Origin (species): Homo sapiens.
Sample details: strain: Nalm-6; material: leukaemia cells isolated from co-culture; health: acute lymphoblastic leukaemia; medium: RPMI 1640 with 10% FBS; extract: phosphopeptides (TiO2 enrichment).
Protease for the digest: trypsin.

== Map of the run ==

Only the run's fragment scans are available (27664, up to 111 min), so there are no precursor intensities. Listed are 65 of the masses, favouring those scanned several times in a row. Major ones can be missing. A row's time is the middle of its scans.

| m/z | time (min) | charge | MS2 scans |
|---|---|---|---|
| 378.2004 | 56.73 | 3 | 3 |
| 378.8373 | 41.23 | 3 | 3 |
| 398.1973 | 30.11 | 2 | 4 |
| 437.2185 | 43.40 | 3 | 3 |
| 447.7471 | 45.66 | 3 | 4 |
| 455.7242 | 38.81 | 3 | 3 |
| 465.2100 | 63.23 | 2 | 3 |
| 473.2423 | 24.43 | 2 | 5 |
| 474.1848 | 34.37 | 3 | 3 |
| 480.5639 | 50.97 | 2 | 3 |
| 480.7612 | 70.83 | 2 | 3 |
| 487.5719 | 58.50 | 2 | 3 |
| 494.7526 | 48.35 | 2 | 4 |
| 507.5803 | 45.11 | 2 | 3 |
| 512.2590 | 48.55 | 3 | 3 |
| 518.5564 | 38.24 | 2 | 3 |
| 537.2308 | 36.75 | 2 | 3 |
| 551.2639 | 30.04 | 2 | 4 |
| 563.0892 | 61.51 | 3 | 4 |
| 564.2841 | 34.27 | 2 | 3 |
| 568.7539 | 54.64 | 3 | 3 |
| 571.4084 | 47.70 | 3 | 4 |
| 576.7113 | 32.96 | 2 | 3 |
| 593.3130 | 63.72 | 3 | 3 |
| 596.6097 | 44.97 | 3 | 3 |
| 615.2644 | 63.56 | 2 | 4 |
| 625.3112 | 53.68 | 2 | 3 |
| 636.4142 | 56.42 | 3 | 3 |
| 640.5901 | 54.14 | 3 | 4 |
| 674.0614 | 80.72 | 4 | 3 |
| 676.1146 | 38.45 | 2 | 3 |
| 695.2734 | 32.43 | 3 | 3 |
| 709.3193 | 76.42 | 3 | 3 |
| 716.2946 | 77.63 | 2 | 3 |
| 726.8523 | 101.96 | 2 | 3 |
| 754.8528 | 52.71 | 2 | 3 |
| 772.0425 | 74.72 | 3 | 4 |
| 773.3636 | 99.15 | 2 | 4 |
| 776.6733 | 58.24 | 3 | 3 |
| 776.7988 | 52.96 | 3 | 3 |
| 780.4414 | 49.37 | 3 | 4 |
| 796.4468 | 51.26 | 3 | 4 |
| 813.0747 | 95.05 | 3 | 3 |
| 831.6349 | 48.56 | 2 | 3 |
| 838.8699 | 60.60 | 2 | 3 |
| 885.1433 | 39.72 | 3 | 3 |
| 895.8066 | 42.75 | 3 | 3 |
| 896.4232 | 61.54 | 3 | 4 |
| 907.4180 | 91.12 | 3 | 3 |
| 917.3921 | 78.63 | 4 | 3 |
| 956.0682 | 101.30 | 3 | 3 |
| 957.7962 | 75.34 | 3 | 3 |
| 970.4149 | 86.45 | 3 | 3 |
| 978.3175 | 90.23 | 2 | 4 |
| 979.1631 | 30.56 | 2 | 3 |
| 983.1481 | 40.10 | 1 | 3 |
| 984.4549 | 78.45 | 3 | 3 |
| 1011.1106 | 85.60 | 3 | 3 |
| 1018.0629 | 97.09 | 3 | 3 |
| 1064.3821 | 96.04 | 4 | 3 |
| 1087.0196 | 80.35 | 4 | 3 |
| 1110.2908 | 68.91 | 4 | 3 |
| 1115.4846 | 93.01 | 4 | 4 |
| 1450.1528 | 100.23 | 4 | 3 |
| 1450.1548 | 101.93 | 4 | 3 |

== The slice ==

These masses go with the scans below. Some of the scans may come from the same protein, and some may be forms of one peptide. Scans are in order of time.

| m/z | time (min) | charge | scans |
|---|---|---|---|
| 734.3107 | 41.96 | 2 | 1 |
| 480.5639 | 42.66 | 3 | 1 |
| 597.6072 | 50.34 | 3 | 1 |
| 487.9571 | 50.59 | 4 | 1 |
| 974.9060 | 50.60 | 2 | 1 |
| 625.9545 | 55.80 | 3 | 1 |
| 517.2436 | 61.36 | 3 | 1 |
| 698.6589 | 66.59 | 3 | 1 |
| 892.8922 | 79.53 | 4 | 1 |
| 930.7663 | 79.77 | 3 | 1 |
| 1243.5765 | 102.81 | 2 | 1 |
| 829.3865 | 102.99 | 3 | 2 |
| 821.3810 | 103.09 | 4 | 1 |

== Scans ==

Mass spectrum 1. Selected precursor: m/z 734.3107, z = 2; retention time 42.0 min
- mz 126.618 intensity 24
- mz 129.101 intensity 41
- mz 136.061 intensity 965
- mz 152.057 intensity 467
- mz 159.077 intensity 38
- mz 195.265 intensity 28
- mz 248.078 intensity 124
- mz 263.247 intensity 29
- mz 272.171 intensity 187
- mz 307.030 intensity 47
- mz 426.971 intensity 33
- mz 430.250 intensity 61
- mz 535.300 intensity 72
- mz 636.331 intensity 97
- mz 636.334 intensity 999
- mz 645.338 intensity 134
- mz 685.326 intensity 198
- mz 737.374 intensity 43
Top hit: SAGAGS[+79.9663]PARPPS[+79.9663]PR (0.75) or S[+79.9663]AGAGSPARPPS[+79.9663]PR (0.15)
From: U7 snRNA-associated Sm-like protein LSm11 (LSM11, P83369)
Assigned peaks for the leading candidate:
159.077	b2
272.171	y2
430.250	y8-H3PO4 2+
535.300	y5-H3PO4
685.326	prec-H3PO4 2+
737.374	b9-H3PO4

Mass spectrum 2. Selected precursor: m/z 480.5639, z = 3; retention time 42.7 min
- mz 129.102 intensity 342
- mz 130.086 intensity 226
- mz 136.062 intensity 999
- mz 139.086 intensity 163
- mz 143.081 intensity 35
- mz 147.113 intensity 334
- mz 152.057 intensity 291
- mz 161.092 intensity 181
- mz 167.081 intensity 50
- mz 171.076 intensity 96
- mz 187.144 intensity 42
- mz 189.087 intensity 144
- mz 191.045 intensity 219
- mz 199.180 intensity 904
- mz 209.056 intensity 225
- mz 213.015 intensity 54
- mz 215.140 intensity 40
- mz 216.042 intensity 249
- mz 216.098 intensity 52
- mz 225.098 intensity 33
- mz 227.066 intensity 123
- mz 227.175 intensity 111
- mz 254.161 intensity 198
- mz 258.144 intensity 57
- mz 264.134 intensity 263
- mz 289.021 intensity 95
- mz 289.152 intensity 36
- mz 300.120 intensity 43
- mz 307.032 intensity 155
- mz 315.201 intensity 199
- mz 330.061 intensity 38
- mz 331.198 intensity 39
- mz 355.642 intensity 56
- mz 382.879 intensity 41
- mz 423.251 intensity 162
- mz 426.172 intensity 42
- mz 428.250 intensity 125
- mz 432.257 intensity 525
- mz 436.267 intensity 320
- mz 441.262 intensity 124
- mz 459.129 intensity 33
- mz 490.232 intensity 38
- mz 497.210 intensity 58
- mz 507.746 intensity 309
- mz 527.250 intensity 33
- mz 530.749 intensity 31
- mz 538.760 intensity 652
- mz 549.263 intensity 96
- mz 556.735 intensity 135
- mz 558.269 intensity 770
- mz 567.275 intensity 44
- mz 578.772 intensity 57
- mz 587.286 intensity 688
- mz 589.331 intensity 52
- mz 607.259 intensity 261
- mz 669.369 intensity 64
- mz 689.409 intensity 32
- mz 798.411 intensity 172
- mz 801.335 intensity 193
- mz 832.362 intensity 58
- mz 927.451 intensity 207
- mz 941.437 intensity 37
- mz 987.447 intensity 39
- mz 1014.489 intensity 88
Top hit: LITSEEERS[+79.9663]PAK (0.98)
From: TP53-binding protein 1 (TP53BP1, Q12888)
Assigned peaks:
129.102	y1-H2O
130.086	y1-NH3
147.113	y1
199.180	a2
227.175	b2
315.201	y3
507.746	y9-H3PO4 2+
556.735	y9 2+
558.269	y10-H3PO4 2+
607.259	y10 2+
669.369	y6-H3PO4
798.411	y7-H3PO4
927.451	y8-H3PO4
1014.489	y9-H3PO4

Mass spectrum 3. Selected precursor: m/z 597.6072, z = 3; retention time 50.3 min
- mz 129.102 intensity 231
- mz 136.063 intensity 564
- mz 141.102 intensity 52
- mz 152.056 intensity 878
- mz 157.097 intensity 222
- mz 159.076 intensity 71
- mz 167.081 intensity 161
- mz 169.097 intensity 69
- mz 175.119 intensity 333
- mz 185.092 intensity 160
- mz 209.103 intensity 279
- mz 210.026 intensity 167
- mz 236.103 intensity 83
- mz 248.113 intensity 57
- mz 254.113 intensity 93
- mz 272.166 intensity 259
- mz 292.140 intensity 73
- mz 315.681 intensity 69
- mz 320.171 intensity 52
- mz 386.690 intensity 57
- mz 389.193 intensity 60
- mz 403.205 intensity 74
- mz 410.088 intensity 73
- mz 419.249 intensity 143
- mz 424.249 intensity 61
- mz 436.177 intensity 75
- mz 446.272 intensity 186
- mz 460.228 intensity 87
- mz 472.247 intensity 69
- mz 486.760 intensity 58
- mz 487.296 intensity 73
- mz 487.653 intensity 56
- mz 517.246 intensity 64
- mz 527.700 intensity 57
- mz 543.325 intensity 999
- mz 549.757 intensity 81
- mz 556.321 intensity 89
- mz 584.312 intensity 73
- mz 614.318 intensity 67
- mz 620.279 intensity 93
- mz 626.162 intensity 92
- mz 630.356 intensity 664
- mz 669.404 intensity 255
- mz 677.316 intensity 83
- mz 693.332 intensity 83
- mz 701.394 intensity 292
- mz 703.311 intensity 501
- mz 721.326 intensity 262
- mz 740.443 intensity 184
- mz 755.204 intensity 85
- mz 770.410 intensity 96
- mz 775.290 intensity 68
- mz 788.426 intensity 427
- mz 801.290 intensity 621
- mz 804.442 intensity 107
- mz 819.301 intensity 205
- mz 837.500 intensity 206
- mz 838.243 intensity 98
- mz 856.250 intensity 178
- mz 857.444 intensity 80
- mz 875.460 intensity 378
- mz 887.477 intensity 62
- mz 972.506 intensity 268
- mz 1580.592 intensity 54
Top hit: RYS[+79.9663]SSGTPSSASPALSR (0.50) or RYSS[+79.9663]SGTPSSASPALSR (0.25) or RYSSS[+79.9663]GTPSSASPALSR (0.25)
From: Nuclear factor of activated T-cells, cytoplasmic 4 (NFATC4, Q14934)
Assigned peaks for the leading candidate:
141.102	internal-PA-CO
157.097	internal-PS-CO
159.076	internal-GT
167.081	internal-PS-H2O
169.097	internal-PA
175.119	y1
185.092	internal-PS
272.166	y5 2+
315.681	y6 2+
320.171	b2
389.193	b3-H3PO4
446.272	y4
486.760	y10 2+
543.325	y5
620.279	b6-H3PO4
630.356	y6
701.394	y7
721.326	b7-H3PO4
770.410	y8-H2O
788.426	y8
801.290	b7-H2O
819.301	b7
857.444	y9-H2O
875.460	y9
972.506	y10

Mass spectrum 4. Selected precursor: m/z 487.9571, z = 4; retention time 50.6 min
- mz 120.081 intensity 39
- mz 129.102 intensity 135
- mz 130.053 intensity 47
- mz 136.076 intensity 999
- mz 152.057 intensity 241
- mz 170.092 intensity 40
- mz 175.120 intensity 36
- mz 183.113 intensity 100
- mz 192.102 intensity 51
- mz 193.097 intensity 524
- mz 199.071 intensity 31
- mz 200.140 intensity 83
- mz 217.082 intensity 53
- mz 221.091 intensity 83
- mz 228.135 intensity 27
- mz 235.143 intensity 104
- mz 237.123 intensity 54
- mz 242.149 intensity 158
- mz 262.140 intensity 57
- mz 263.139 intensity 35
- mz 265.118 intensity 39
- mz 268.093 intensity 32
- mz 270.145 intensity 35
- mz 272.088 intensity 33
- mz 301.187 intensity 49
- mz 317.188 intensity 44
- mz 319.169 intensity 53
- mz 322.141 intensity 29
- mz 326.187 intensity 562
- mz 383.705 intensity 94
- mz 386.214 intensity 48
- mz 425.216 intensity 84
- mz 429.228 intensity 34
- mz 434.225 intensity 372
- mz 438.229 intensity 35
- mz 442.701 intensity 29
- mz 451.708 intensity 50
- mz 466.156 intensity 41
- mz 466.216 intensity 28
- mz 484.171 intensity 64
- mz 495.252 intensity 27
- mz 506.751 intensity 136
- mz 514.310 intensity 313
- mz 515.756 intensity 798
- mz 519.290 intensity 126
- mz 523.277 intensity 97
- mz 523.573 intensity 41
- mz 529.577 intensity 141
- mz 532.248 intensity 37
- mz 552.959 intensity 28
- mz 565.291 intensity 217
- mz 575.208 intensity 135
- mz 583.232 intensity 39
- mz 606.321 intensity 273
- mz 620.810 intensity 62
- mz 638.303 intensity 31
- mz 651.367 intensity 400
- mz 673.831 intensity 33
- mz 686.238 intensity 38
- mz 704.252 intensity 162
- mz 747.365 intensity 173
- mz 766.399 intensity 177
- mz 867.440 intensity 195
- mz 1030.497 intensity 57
Top hit: GYTS[+79.9663]DSEVYTDHGRPGK (0.70) or GYTSDS[+79.9663]EVYTDHGRPGK (0.25) or GYT[+79.9663]SDSEVYTDHGRPGK (0.05)
From: Golgi-specific brefeldin A-resistance guanine nucleotide exchange factor 1 (GBF1, Q92538)
Assigned peaks for the leading candidate:
129.102	y1-H2O
136.076	Y immonium
193.097	a2
199.071	internal-SE-H2O
217.082	internal-SE
221.091	b2
235.143	internal-VY-CO
237.123	internal-YT-CO
263.139	internal-VY
265.118	internal-YT
301.187	y3
322.141	b3
326.187	y6 2+
383.705	y7 2+
425.216	y8-H2O 2+
434.225	y8 2+
466.216	internal-DHGR
506.751	y9-H2O 2+
514.310	y5
515.756	y9 2+
565.291	y10 2+
620.810	y11-H2O 2+
651.367	y6
766.399	y7
867.440	y8
1030.497	y9

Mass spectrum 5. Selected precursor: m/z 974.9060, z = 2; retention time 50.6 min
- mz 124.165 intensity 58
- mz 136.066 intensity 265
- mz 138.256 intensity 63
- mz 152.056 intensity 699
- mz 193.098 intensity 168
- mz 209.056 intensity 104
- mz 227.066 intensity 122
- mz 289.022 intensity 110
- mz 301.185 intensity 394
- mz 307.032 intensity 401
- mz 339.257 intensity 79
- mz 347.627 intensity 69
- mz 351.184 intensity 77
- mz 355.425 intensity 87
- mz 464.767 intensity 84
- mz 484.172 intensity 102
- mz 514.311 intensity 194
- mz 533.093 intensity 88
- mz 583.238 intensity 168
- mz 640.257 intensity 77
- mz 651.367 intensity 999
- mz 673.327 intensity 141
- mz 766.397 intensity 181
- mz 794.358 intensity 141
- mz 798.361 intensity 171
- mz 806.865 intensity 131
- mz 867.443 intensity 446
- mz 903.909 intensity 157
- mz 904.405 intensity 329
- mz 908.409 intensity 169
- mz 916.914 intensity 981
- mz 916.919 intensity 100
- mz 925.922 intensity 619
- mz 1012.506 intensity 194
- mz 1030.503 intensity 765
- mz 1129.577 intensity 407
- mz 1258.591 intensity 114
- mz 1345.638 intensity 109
Top hit: GYTS[+79.9663]DSEVYTDHGRPGK (0.65) or GY[+79.9663]TSDSEVYTDHGRPGK (0.20) or GYT[+79.9663]SDSEVYTDHGRPGK (0.15)
From: Golgi-specific brefeldin A-resistance guanine nucleotide exchange factor 1 (GBF1, Q92538)
Assigned peaks for the leading candidate:
193.098	a2
301.185	y3
514.311	y5
651.367	y6
673.327	y12 2+
766.397	y7
867.443	y8
925.922	prec-H3PO4 2+
1012.506	y9-H2O
1030.503	y9
1129.577	y10
1345.638	y12

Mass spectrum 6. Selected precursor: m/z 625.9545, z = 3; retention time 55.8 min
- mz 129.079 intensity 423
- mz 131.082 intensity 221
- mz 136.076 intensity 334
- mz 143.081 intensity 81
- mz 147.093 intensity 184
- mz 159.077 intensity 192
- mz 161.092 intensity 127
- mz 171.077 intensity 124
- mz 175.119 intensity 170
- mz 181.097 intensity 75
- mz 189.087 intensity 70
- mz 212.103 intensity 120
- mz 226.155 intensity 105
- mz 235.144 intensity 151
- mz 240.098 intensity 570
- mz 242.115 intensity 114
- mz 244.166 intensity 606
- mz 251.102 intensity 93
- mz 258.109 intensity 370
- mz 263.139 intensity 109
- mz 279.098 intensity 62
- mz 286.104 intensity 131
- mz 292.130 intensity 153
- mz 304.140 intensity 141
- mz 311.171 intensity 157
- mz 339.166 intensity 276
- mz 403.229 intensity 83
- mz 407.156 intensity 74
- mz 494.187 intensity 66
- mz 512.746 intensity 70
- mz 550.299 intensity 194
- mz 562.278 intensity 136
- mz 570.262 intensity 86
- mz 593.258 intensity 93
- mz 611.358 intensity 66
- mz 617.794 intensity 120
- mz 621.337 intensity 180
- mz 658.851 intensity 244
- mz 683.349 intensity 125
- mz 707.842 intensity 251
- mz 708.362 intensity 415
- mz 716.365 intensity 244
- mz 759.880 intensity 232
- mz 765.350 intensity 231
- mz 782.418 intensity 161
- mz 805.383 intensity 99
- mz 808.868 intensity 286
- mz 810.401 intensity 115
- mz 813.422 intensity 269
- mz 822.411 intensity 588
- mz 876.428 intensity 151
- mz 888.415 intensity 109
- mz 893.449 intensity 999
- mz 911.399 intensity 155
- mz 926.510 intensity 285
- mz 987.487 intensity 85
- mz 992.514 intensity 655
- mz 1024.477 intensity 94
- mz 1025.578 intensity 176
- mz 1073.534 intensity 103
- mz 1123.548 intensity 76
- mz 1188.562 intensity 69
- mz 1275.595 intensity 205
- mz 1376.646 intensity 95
Top hit: ASTSDYQVISDRQT[+79.9663]PK (0.98)
From: Nucleoporin NUP35 (NUP35, Q8NFH5)
Assigned peaks:
131.082	a2
136.076	Y immonium
159.077	b2
226.155	y2-H2O
242.115	b3-H2O
244.166	y2
407.156	internal-DYQ
494.187	internal-SDYQ
512.746	y8 2+
562.278	y9 2+
611.358	y5-H3PO4
617.794	y10-NH3 2+
658.851	y11-H3PO4 2+
707.842	y11 2+
716.365	y12-H3PO4 2+
759.880	y13-H3PO4 2+
765.350	y12 2+
808.868	y13 2+
810.401	y14-H3PO4 2+
813.422	y7-H3PO4
911.399	y7
926.510	y8-H3PO4
1024.477	y8
1025.578	y9-H3PO4
1123.548	y9

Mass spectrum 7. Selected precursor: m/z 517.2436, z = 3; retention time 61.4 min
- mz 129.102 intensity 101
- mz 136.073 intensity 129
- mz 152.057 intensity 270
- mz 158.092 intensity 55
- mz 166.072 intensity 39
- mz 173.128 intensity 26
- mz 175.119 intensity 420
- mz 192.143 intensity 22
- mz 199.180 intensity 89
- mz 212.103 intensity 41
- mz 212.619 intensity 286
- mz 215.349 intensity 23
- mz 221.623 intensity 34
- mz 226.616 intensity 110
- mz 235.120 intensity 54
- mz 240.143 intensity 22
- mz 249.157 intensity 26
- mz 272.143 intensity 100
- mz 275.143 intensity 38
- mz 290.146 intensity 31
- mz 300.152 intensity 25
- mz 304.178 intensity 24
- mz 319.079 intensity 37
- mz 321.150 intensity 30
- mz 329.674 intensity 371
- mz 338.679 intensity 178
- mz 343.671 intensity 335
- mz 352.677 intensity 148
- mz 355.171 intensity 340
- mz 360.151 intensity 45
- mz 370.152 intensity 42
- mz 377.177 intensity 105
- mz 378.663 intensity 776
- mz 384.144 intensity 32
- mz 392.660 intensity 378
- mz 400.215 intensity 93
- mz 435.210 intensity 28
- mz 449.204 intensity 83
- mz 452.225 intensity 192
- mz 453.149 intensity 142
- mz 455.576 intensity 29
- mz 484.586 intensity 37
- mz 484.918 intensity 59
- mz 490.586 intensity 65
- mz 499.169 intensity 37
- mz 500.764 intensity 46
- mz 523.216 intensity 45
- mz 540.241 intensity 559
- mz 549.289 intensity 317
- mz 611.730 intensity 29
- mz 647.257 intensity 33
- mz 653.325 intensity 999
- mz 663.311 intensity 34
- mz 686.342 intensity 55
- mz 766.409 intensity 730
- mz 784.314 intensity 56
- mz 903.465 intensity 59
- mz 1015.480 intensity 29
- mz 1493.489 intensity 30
Top hit: DRT[+79.9663]PPHLLYSDR (0.99)
From: Putative RNA-binding protein 15B (RBM15B, Q8NDT2)
Assigned peaks:
136.073	Y immonium
158.092	y1-NH3
175.119	y1
226.616	b4-H3PO4 2+
235.120	internal-PH
275.143	b5-H3PO4 2+
290.146	y2
343.671	b6-H3PO4 2+
355.171	b3-H3PO4
360.151	y3-NH3
377.177	y3
384.144	b6-NH3 2+
392.660	b6 2+
400.215	b7-H3PO4 2+
449.204	b7 2+
452.225	b4-H3PO4
453.149	b3
484.586	prec-H3PO4 3+
484.918	prec-H3PO4 3+ 13C
500.764	y8 2+
523.216	y4-NH3
540.241	y4
549.289	y9 2+
647.257	b5
653.325	y5
686.342	b6-H3PO4
766.409	y6
784.314	b6
903.465	y7

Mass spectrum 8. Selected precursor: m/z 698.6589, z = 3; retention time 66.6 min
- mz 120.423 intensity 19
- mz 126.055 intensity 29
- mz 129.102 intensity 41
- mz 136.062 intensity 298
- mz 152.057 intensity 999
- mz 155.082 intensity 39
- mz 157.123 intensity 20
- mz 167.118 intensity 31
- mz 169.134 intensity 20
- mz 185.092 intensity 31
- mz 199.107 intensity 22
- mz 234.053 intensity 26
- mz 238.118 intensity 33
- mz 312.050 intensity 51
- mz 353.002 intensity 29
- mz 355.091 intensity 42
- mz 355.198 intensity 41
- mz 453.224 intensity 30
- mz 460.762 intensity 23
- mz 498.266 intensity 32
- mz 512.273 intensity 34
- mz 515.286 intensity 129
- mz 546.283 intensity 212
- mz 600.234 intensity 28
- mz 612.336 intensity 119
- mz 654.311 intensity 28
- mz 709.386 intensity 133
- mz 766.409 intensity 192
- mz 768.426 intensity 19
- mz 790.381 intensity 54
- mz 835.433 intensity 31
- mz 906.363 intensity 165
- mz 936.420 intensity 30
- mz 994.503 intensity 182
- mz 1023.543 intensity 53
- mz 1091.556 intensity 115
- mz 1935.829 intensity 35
Top hit: VPASETS[+79.9663]PGPPPMGPPPPSSK (0.65) or VPAS[+79.9663]ETSPGPPPMGPPPPSSK (0.15) or VPASET[+79.9663]SPGPPPMGPPPPSSK (0.10)
From: Steroid receptor RNA activator 1 (SRA1, Q9HD15)
Assigned peaks for the leading candidate:
129.102	y1-H2O
169.134	a2
355.198	b4
515.286	y5
546.283	y11 2+
612.336	y6
654.311	b7-H3PO4
709.386	y7
766.409	y8
906.363	b9
994.503	y10
1091.556	y11

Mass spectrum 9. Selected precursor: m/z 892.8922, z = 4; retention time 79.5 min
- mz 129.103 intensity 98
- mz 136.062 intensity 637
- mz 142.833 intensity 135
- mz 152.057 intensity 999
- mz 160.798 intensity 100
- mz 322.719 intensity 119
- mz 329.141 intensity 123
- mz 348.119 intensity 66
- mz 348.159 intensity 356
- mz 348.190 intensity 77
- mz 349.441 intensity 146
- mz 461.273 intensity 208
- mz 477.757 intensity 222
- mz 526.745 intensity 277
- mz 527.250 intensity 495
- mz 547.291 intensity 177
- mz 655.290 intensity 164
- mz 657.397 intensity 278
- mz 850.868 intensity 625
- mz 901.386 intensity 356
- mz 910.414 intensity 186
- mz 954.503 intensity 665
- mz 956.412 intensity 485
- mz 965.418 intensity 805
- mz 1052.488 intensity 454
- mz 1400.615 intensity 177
Top hit: MESLSSHRIDEDGENTQIEDTEPMS[+79.9663]PVLNSK (0.90)
From: TP53-binding protein 1 (TP53BP1, Q12888)
Assigned peaks:
129.103	y1-H2O
348.119	b3
348.190	y3
461.273	y4
477.757	y9-H3PO4 2+
526.745	y9 2+
657.397	y6
850.868	b15 2+
901.386	b16 2+
910.414	b8-H2O
954.503	y9-H3PO4
956.412	b17-H2O 2+
965.418	b17 2+
1052.488	y9
1400.615	b12

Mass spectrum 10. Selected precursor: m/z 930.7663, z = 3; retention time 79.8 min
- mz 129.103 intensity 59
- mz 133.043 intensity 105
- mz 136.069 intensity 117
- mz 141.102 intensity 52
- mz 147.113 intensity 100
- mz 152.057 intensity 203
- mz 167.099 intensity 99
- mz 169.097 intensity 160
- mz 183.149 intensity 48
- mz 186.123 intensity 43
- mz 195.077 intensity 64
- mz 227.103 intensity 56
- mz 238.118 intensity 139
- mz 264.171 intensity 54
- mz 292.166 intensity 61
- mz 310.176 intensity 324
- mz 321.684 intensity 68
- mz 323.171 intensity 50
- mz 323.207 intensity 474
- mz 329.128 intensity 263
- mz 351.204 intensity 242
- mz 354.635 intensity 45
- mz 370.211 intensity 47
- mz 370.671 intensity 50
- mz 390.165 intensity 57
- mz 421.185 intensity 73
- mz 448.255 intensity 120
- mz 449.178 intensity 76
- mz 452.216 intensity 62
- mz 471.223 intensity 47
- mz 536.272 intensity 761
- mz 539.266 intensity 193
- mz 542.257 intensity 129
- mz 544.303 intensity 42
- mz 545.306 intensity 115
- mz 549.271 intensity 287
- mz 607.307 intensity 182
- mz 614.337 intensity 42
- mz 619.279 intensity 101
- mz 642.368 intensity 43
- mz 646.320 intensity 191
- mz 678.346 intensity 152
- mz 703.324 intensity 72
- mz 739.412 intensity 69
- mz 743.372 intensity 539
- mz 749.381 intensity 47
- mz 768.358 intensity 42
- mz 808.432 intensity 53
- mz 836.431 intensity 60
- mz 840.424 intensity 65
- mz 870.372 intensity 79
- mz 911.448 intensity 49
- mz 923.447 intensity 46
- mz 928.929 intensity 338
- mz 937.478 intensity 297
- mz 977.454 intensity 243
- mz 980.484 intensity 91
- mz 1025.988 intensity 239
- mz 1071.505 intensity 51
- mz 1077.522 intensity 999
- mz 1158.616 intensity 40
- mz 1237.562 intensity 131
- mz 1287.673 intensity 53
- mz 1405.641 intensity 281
Top hit: AS[+79.9663]PLPPPPPPPGAEPAC[+57.0215]PGSSAAAPEYK (0.99)
From: Putative RNA-binding protein 15B (RBM15B, Q8NDT2)
Assigned peaks:
129.103	y1-H2O
133.043	C(cam) immonium
141.102	internal-PA-CO
147.113	y1
169.097	internal-PA
227.103	internal-EP
238.118	b3-H3PO4
292.166	y2-H2O
310.176	y2
323.171	internal-PPGA
329.128	internal-PAC[+57.0215]
351.204	b4-H3PO4
390.165	internal-PEY
421.185	a4
448.255	b5-H3PO4
449.178	b4
452.216	internal-PPGAE
471.223	internal-PGSSAA
536.272	y4
539.266	y11 2+
545.306	b6-H3PO4
549.271	internal-PPPGAE
607.307	y5
619.279	y12 2+
678.346	y6
703.324	y14 2+
739.412	b8-H3PO4
749.381	y7
923.447	y9
928.929	y19 2+
977.454	y20 2+
1025.988	y21 2+
1077.522	y11
1237.562	y12
1287.673	b14-H3PO4
1405.641	y14

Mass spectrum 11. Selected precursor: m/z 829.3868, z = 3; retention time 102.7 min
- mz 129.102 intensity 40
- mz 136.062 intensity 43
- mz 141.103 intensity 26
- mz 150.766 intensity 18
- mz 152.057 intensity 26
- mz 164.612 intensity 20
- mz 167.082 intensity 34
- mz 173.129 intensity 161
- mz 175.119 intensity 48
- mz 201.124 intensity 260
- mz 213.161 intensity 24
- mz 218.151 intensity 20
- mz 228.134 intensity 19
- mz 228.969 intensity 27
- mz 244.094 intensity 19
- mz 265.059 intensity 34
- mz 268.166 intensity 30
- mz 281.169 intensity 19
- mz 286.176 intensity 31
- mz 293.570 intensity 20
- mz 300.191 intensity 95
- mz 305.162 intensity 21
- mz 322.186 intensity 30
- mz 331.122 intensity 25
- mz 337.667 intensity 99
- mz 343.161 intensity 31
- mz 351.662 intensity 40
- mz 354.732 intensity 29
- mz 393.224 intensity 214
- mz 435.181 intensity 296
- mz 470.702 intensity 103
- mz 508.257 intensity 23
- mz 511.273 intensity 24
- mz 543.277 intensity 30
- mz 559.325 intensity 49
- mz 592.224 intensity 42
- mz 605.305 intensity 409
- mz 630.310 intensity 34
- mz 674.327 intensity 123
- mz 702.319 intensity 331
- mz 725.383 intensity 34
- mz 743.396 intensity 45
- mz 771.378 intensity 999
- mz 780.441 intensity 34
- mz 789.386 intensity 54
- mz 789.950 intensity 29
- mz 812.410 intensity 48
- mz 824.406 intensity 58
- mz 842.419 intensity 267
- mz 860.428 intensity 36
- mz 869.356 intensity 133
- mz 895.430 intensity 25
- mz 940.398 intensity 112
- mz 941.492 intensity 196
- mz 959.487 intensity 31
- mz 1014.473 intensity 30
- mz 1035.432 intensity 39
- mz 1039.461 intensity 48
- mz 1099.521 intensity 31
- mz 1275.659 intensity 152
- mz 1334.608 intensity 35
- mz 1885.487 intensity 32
Top hit: SLVQDSLSTNSSDLVAPS[+79.9663]PDAFR (0.99)
From: TP53-binding protein 1 (TP53BP1, Q12888)
Assigned peaks:
173.129	a2
175.119	y1
201.124	b2
213.161	internal-LV
228.134	internal-VQ
244.094	internal-QD
265.059	internal-PS[+79.9663]
268.166	internal-VAP
300.191	b3
305.162	y2-NH3
322.186	y2
331.122	internal-QDS
337.667	y6-H3PO4 2+
343.161	internal-VQD
393.224	y3
435.181	y7 2+
470.702	y8 2+
508.257	y4
543.277	b5
605.305	y5
630.310	b6
674.327	y6-H3PO4
725.383	b7-H2O
743.396	b7
771.378	y7-H3PO4
812.410	b8-H2O
842.419	y8-H3PO4
869.356	y7
940.398	y8
941.492	y9-H3PO4
1039.461	y9
1334.608	b13

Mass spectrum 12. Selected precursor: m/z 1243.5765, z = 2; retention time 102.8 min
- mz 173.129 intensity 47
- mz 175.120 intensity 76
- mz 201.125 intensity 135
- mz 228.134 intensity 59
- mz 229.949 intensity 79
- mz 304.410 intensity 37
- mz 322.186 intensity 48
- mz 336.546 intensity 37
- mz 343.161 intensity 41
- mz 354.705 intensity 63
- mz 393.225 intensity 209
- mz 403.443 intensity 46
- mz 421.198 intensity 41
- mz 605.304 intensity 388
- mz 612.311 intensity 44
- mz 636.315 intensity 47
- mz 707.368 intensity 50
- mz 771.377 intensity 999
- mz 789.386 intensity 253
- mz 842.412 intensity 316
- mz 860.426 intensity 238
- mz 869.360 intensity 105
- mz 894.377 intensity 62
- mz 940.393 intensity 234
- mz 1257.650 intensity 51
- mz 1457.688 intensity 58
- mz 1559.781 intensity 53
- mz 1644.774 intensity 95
Same neutral mass as scan 11, at another charge and at about the same time. Shared peaks include that scan's b2, y1, y2, y3, y5, y7 and y8.
Top hit: SLVQDSLSTNSSDLVAPS[+79.9663]PDAFR (0.90)
From: TP53-binding protein 1 (TP53BP1, Q12888)
Assigned peaks:
173.129	a2
175.120	y1
201.125	b2
228.134	internal-VQ
322.186	y2
343.161	internal-VQD
393.225	y3
605.304	y5
771.377	y7-H3PO4
842.412	y8-H3PO4
869.360	y7
940.393	y8
1457.688	y14-H3PO4

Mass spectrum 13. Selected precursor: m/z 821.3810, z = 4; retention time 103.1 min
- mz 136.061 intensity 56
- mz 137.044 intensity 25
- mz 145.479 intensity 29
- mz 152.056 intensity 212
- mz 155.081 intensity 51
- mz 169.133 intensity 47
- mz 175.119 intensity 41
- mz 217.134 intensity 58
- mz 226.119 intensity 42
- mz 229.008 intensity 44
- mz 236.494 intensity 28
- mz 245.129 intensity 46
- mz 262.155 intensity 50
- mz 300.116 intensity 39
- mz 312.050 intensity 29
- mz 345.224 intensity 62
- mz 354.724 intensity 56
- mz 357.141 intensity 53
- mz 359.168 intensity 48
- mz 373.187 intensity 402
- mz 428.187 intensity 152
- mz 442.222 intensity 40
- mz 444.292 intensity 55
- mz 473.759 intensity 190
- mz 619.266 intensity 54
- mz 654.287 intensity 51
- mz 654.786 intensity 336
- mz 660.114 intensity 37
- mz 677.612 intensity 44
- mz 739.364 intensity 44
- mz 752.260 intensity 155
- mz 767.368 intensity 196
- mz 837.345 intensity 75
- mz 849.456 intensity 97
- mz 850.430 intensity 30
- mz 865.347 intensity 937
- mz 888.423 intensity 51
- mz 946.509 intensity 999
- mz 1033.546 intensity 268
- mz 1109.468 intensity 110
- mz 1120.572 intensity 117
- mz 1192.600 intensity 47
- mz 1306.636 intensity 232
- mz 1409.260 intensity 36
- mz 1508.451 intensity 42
Top hit: RSDS[+79.9663]PEIPFQAAAGPSDGLDASSPGNSFVGLR (0.98)
From: TP53-binding protein 1 (TP53BP1, Q12888)
Assigned peaks:
155.081	internal-GP
175.119	y1
217.134	internal-PF-CO
226.119	internal-AGP
245.129	internal-PF
300.116	internal-PSD
345.224	y3
357.141	internal-GPSD
359.168	b3
373.187	internal-PFQ
428.187	b4-H3PO4
444.292	y4
473.759	y9 2+
619.266	b10 2+
654.287	b6-H3PO4
654.786	b11 2+
752.260	b6
767.368	b7-H3PO4
837.345	a7
849.456	y8
865.347	b7
888.423	y18 2+
946.509	y9
1033.546	y10
1109.468	b9
1120.572	y11
1306.636	y13

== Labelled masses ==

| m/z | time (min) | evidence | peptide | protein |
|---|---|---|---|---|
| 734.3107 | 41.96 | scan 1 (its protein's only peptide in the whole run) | SAGAGS[+79.9663]PARPPS[+79.9663]PR (site uncertain) | LSM11 (rests on one peptide) |
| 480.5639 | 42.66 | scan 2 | LITSEEERS[+79.9663]PAK | TP53BP1 |
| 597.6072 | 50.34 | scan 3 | RYS[+79.9663]SSGTPSSASPALSR (site uncertain) | NFATC4 |
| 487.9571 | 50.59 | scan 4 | GYTS[+79.9663]DSEVYTDHGRPGK (site uncertain) | GBF1 |
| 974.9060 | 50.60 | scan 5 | GYTS[+79.9663]DSEVYTDHGRPGK (site uncertain) | GBF1 |
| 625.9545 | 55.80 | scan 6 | ASTSDYQVISDRQT[+79.9663]PK | NUP35 |
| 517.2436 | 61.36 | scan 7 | DRT[+79.9663]PPHLLYSDR | RBM15B |
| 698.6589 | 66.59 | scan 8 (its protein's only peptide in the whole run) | VPASETS[+79.9663]PGPPPMGPPPPSSK (site uncertain) | SRA1 (rests on one peptide) |
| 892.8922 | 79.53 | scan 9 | MESLSSHRIDEDGENTQIEDTEPMS[+79.9663]PVLNSK | TP53BP1 |
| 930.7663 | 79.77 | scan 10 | AS[+79.9663]PLPPPPPPPGAEPAC[+57.0215]PGSSAAAPEYK | RBM15B |
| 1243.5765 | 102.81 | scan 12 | SLVQDSLSTNSSDLVAPS[+79.9663]PDAFR | TP53BP1 |
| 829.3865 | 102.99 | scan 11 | SLVQDSLSTNSSDLVAPS[+79.9663]PDAFR | TP53BP1 |
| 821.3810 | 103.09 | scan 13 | RSDS[+79.9663]PEIPFQAAAGPSDGLDASSPGNSFVGLR | TP53BP1 |

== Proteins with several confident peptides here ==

- Scans 2, 9, 11, 12 and 13: 4 peptides of TP53-binding protein 1 (TP53BP1, Q12888). These scans cover residues 349-371, 528-558, 1459-1490 and 1670-1681 of its 1972 residues.
- Scans 7 and 10: 2 peptides of Putative RNA-binding protein 15B (RBM15B, Q8NDT2). These scans cover residues 112-139 and 530-541 of its 890 residues.